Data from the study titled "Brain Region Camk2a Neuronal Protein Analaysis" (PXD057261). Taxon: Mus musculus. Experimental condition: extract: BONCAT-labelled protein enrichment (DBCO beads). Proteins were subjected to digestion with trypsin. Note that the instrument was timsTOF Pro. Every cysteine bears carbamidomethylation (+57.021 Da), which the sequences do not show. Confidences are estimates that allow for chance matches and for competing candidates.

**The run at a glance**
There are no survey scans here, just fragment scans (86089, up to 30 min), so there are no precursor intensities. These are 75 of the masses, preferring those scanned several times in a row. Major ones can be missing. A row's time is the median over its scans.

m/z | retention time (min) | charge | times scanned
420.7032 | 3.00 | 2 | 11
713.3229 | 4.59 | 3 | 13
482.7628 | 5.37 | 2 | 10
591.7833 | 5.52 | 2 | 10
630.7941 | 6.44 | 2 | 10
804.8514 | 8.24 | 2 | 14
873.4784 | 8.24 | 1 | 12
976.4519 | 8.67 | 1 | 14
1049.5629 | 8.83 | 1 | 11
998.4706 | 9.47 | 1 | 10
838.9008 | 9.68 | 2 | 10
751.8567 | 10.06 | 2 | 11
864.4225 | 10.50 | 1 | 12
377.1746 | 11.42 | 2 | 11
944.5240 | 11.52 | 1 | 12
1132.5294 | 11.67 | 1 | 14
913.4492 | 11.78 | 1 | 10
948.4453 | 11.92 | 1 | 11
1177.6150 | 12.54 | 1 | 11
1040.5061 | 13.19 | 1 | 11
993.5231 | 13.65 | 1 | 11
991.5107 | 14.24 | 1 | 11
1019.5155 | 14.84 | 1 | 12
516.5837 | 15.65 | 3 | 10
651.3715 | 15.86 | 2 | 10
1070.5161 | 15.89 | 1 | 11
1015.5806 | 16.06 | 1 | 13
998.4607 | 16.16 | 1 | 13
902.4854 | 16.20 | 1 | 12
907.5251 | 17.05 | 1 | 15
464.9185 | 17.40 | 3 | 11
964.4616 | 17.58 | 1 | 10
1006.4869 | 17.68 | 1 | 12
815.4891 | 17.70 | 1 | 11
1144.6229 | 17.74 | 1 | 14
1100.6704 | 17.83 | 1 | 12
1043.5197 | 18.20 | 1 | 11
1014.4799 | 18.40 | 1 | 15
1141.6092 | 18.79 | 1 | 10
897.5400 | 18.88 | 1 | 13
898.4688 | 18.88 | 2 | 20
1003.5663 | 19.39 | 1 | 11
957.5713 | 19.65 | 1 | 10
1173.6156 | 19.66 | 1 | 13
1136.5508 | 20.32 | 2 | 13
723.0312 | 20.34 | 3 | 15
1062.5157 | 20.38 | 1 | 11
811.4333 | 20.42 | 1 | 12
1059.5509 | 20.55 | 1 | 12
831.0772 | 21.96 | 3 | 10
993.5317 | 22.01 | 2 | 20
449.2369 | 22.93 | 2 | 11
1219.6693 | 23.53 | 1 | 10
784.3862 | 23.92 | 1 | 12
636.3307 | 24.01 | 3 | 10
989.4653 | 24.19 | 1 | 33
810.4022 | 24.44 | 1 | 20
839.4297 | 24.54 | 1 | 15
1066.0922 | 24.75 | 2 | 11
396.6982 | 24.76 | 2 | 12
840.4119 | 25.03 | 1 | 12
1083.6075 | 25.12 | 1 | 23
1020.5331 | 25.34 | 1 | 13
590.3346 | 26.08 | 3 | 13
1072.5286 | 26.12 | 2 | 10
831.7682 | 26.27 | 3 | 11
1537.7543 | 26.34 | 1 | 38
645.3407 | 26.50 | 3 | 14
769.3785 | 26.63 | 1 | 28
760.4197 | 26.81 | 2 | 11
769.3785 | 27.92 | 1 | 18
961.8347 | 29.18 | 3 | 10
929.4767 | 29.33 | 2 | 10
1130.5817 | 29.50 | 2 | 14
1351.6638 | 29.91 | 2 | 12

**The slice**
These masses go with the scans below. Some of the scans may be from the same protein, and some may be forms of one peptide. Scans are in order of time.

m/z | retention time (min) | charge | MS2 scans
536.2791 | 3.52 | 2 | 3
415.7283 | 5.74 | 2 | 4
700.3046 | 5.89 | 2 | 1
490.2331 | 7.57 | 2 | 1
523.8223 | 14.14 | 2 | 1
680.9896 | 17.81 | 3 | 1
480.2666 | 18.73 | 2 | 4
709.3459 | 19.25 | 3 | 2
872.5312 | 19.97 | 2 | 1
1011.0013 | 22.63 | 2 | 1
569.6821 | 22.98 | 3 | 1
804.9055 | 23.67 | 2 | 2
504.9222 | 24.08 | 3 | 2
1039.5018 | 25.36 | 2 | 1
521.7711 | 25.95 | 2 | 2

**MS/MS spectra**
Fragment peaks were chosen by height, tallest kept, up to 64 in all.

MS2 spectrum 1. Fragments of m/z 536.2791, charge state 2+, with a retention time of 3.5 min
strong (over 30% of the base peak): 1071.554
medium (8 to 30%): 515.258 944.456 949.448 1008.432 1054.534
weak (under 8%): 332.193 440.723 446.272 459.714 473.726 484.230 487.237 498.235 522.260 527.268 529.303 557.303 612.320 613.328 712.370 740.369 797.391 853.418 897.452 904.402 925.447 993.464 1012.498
Peak assignments:
mz,ion
332.193,y3+
557.303,y5+
515.258,b5+
740.369,b7+
797.391,b8+
925.447,b9+
498.235,b5-NH3+
712.370,a7+
897.452,a9+
1071.554,prec+
Proposed peptide: RGTAEPQGQK - almost certain, 99%
Source protein: Phosphatidylserine lipase ABHD16A (Abhd16a, Q9Z1Q2)

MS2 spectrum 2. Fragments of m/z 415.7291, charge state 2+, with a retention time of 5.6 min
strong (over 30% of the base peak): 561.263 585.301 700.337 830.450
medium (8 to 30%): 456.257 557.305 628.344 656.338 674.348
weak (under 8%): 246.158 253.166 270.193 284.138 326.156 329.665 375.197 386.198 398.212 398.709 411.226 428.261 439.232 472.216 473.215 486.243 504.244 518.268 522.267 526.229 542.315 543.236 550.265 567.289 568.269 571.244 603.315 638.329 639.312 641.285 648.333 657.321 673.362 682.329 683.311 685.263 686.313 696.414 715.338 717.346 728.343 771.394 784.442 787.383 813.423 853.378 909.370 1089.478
Peak assignments:
mz,ion
246.158,y2+
375.197,y3+
504.244,y4+
561.263,y5+
270.193,b2+
456.257,b4+
585.301,b5+
656.338,b6+
700.337,y6-NH3+
253.166,b2-NH3+
439.232,b4-NH3+
567.289,b5-H2O+
568.269,b5-NH3+
638.329,b6-H2O+
639.312,b6-NH3+
428.261,a4+
557.305,a5+
628.344,a6+
830.450,prec+
472.216,RGEE internal
Proposed peptide: LRGEEAR - almost certain, 99%
Source protein: Vacuolar protein sorting-associated protein 52 homolog (Vps52, Q8C754) (or a close relative)

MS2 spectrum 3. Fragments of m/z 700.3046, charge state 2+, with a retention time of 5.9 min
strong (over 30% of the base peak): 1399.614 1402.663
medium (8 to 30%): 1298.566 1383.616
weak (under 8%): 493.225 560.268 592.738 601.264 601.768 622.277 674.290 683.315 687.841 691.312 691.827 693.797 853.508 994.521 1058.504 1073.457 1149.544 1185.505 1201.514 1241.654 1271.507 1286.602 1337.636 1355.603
Peak assignments:
mz,ion
493.225,y5+
1073.457,y9+
1201.514,y10+
601.264,y10++
1298.566,y11+
691.312,prec-H2O++
1399.614,prec+
Proposed peptide: TPQCYKEDGSSK - highly likely, 90%
Source protein: E3 ubiquitin-protein transferase MAEA (Maea, Q4VC33)

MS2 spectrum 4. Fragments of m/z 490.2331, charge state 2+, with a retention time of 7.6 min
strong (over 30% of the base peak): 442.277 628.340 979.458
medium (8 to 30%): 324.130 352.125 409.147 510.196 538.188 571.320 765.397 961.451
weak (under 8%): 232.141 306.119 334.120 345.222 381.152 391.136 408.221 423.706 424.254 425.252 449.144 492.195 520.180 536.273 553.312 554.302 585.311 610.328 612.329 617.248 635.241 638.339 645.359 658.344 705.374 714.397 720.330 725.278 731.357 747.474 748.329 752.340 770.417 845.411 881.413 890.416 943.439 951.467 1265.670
Peak assignments:
mz,ion
232.141,y2+
345.222,y3+
765.397,y6+
635.241,b5+
748.329,b6+
720.330,a6+
979.458,prec+
Proposed peptide: [Acetyl]-GDWSFLGR - highly likely, 85%
Source protein: Gap junction alpha-3 protein (Gja3, Q64448)

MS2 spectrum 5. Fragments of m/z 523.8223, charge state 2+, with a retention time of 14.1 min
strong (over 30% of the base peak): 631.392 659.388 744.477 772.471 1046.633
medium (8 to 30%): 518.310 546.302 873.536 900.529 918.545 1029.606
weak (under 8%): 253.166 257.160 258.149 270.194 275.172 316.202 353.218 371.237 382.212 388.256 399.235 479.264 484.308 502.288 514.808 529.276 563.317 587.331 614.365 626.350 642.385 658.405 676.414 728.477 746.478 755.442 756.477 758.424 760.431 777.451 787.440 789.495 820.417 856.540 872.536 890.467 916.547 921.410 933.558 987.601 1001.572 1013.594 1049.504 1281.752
Peak assignments:
mz,ion
275.172,y2+
388.256,y3+
777.451,y6+
933.558,y7+
270.194,b2+
399.235,b3+
546.302,b4+
659.388,b5+
772.471,b6+
900.529,b7+
257.160,y2-H2O+
484.308,y4-NH3+
760.431,y6-NH3+
253.166,b2-NH3+
382.212,b3-NH3+
529.276,b4-NH3+
755.442,b6-NH3+
371.237,a3+
518.310,a4+
631.392,a5+
744.477,a6+
872.536,a7+
1046.633,prec+
Proposed peptide: IREFILQK - almost certain, 99%
Source protein: Vacuolar protein sorting-associated protein 52 homolog (Vps52, Q8C754)

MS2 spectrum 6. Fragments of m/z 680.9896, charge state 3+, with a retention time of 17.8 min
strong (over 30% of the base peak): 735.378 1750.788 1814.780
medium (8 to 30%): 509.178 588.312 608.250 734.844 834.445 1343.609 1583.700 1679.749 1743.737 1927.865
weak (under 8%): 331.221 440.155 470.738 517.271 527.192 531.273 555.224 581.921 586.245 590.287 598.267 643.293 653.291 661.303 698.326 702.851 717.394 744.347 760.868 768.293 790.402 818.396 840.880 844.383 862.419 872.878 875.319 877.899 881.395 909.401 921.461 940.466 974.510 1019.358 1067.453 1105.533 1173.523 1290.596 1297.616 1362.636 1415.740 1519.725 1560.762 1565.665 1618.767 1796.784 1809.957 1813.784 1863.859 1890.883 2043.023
Peak assignments:
mz,ion
331.221,y2+
940.466,y7+
470.738,y7++
1297.616,y10+
734.844,y12++
1583.700,y13+
1743.737,y14+
581.921,y14+++
1814.780,y15+
1927.865,y16+
643.293,y16+++
744.347,b7+
702.851,y12-CH4SO++
1679.749,y14-CH4SO+
1750.788,y15-CH4SO+
1796.784,y15-H2O+
1863.859,y16-CH4SO+
Proposed peptide: LLACDGNEIDTM[Oxidation]FVDRR - almost certain, 99%
Source protein: Phosphatidylserine lipase ABHD16A (Abhd16a, Q9Z1Q2)

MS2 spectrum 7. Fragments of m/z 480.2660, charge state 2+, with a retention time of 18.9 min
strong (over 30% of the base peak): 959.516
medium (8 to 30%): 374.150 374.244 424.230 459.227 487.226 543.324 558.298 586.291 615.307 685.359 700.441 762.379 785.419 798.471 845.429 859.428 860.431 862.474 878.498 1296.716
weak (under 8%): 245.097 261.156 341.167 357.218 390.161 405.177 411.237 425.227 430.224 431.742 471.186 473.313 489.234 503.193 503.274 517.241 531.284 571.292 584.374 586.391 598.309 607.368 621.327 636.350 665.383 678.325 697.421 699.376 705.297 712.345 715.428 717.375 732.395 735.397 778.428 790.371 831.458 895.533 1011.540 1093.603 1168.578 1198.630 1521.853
Peak assignments:
mz,ion
261.156,y2+
374.244,y3+
473.313,y4+
586.391,y5+
715.428,y6+
862.474,y7+
431.742,y7++
245.097,b2+
487.226,b4+
586.291,b5+
699.376,b6+
357.218,y3-NH3+
697.421,y6-H2O+
798.471,y7-CH4SO+
845.429,y7-NH3+
459.227,a4+
558.298,a5+
Proposed peptide: PM[Oxidation]EIVLNK - almost certain, 99%
Source protein: Hypoxia up-regulated protein 1 (Hyou1, Q9JKR6)

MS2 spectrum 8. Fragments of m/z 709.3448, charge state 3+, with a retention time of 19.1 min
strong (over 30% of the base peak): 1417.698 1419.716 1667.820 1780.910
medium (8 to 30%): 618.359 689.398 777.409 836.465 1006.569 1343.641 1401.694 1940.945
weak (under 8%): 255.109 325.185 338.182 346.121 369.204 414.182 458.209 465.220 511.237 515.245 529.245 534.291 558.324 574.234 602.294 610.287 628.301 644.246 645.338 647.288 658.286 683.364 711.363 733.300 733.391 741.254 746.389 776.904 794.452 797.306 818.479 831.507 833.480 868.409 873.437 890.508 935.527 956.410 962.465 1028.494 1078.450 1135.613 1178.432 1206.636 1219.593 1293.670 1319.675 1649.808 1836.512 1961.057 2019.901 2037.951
Peak assignments:
mz,ion
618.359,y5+
689.398,y6+
836.465,y7+
935.527,y8+
1006.569,y9+
1135.613,y10+
1206.636,y11+
1293.670,y12+
733.391,y14++
776.904,y15++
1667.820,y16+
1780.910,y17+
1940.945,y18+
346.121,b3+
574.234,b5+
1649.808,y16-H2O+
962.465,y18-NH3++
2037.951,y19-NH3+
644.246,b6-NH3+
Proposed peptide: ANCIDSTASAEAVFASEVRK - almost certain, 99%
Source protein: RNA 2'-O-methyltransferase FBLL1 (Fbll1, Q80WS3)

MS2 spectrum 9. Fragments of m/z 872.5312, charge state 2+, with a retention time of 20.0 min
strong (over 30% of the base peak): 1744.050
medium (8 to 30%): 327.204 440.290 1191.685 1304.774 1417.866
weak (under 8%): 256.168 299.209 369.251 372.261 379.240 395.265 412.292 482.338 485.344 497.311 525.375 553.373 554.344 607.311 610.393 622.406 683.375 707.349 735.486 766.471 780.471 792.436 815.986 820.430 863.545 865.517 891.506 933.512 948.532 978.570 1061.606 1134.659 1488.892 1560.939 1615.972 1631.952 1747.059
Peak assignments:
mz,ion
372.261,y3+
485.344,y4+
622.406,y5+
735.486,y6+
863.545,y7+
978.570,y8+
1134.659,y10+
1191.685,y11+
1304.774,y12+
1417.866,y13+
1488.892,y14+
780.471,y15++
815.986,y16++
256.168,b3+
327.204,b4+
440.290,b5+
553.373,b6+
610.393,b7+
766.471,b9+
299.209,a4+
412.292,a5+
525.375,a6+
1744.050,prec+
369.251,AAIL internal
Proposed peptide: LAAAILGGVDQIHIKPK - almost certain, 99%
Source protein: RNA 2'-O-methyltransferase FBLL1 (Fbll1, Q80WS3)

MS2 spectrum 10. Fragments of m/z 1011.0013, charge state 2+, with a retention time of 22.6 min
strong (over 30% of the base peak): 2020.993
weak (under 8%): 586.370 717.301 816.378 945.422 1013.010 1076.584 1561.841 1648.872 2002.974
Peak assignments:
mz,ion
586.370,y5+
1076.584,y9+
1561.841,y13+
1648.872,y14+
816.378,b8+
945.422,b9+
2020.993,prec+
Proposed peptide: AADDSKEVESFQQLLNAR - highly likely, 90%
Source protein: Vacuolar protein sorting-associated protein 52 homolog (Vps52, Q8C754)

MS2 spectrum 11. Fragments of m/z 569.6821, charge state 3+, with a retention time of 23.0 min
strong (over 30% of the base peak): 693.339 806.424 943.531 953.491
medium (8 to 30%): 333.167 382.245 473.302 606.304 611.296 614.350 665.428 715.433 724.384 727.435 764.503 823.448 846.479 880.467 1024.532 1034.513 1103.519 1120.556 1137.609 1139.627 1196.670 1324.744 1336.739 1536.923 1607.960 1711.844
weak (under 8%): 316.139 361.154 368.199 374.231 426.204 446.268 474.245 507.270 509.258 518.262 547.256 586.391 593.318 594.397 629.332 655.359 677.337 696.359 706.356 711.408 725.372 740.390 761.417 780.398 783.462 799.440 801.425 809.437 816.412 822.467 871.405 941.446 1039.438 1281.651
Against scan 7, this peptide measures about 747.51 Da heavier. Recurring here: scan 7's y4+, y5+ and y6+.
Peak assignments:
mz,ion
473.302,y4+
586.391,y5+
715.433,y6+
846.479,y7+
943.531,y8+
1196.670,y11+
1324.744,y12+
1536.923,y14+
1607.960,y15+
665.428,b7+
764.503,b8+
Proposed peptide: VAIVKPGVPMEIVLNK - almost certain, 99%
Source protein: Hypoxia up-regulated protein 1 (Hyou1, Q9JKR6)

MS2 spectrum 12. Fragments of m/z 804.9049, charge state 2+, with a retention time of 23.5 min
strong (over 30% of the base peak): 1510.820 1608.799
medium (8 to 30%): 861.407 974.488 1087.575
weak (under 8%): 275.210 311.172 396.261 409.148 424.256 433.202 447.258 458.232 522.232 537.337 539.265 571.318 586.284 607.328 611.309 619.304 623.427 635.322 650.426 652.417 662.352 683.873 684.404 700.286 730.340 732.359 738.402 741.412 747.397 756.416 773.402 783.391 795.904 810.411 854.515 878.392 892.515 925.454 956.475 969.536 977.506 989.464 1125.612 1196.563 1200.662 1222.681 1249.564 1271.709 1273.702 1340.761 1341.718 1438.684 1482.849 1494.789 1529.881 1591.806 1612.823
Peak assignments: no ion series assigned
Proposed peptide: unknown

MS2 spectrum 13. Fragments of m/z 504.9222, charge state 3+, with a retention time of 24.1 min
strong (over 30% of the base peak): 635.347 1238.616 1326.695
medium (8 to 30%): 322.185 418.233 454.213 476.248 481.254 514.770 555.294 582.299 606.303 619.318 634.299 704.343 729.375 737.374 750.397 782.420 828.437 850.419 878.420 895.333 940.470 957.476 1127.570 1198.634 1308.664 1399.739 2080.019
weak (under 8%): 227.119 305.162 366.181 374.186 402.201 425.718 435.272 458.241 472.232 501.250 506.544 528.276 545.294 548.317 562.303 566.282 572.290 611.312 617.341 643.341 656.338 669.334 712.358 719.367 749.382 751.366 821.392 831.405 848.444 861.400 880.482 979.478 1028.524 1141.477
Peak assignments:
mz,ion
322.185,y2+
435.272,y3+
635.347,y5+
782.420,y6+
1198.634,y9+
1326.695,y10+
634.299,b5+
366.181,b6++
878.420,b7+
305.162,y2-NH3+
617.341,y5-H2O+
1308.664,y10-H2O+
719.367,y11-H2O++
454.213,b4-NH3+
861.400,b7-NH3+
606.303,a5+
850.419,a7+
Proposed peptide: GEQRYPFEALFR - almost certain, 99%
Source protein: Vacuolar protein sorting-associated protein 52 homolog (Vps52, Q8C754)

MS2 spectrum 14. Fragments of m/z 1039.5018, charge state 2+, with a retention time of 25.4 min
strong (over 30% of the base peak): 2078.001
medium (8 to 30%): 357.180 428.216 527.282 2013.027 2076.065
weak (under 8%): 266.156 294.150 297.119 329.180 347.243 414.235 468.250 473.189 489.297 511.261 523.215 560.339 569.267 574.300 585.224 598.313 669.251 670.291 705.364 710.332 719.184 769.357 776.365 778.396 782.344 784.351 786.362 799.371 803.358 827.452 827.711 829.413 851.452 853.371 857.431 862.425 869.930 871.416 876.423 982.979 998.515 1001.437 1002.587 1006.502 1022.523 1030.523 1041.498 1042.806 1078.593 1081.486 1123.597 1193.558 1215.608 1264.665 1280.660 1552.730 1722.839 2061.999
Peak assignments:
mz,ion
489.297,y5+
560.339,y6+
851.452,y8+
1078.593,y11+
782.344,b8+
853.371,b9+
Proposed peptide: N[Ammonia-loss]INADEAAAM[Oxidation]GAVYQAAALSK - less likely, 15%; NIN[Ammonia-loss]ADEAAAM[Oxidation]GAVYQAAALSK - less likely, 15%
Localization is not certain.
Source protein: Hypoxia up-regulated protein 1 (Hyou1, Q9JKR6), if the peptide is right

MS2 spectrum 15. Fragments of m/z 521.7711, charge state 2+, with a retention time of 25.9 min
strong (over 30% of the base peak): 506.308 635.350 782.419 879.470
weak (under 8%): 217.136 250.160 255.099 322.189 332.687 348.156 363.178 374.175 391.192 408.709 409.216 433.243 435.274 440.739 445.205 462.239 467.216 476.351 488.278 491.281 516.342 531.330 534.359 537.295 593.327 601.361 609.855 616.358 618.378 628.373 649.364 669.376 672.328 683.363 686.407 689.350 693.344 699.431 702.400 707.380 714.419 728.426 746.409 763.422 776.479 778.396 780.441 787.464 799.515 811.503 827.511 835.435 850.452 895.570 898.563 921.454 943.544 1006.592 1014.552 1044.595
Compared with scan 13, the neutral mass is about 470.22 Da lighter. Recurring here: scan 13's y2+, y3+, y5+ and y6+.
Peak assignments:
mz,ion
322.189,y2+
435.274,y3+
506.308,y4+
635.350,y5+
782.419,y6+
879.470,y7+
348.156,FEA internal
445.205,PFEA internal
Proposed peptide: YPFEALFR - almost certain, 99%
Source protein: Vacuolar protein sorting-associated protein 52 homolog (Vps52, Q8C754)

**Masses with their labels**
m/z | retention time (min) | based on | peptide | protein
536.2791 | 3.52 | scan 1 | RGTAEPQGQK | Abhd16a
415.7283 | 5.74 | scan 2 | LRGEEAR | Vps52 (or a close relative)
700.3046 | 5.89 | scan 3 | TPQCYKEDGSSK | Maea
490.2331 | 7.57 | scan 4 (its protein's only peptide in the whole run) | [Acetyl]-GDWSFLGR | Gja3 (rests on one peptide)
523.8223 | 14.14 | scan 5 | IREFILQK | Vps52
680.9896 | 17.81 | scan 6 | LLACDGNEIDTM[Oxidation]FVDRR | Abhd16a
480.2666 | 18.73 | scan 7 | PM[Oxidation]EIVLNK | Hyou1
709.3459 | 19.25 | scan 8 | ANCIDSTASAEAVFASEVRK | Fbll1
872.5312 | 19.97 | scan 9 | LAAAILGGVDQIHIKPK | Fbll1
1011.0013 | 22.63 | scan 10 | AADDSKEVESFQQLLNAR | Vps52
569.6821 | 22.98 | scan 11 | VAIVKPGVPMEIVLNK | Hyou1
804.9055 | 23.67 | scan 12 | unassigned | -
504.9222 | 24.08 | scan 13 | GEQRYPFEALFR | Vps52
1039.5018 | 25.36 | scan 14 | N[Ammonia-loss]INADEAAAM[Oxidation]GAVYQAAALSK (only a guess) | Hyou1, if the peptide is right
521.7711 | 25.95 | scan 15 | YPFEALFR | Vps52

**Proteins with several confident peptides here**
- Scans 1 and 6: 2 peptides of Phosphatidylserine lipase ABHD16A (Abhd16a, Q9Z1Q2). These scans cover residues 255-280 of its 558 residues.
- Scans 2, 5, 10, 13 and 15: 5 peptides of Vacuolar protein sorting-associated protein 52 homolog (Vps52, Q8C754). These scans cover residues 238-245, 372-383, 579-596 and 631-637 of its 723 residues. 1 of the peptides could also come from a close relative.
- Scans 7 and 11: 2 peptides of Hypoxia up-regulated protein 1 (Hyou1, Q9JKR6). These scans cover residues 47-62 of its 999 residues. Scan 14 may belong here too.
- Scans 8 and 9: 2 peptides of RNA 2'-O-methyltransferase FBLL1 (Fbll1, Q80WS3). These scans cover residues 138-154 and 260-279 of its 314 residues.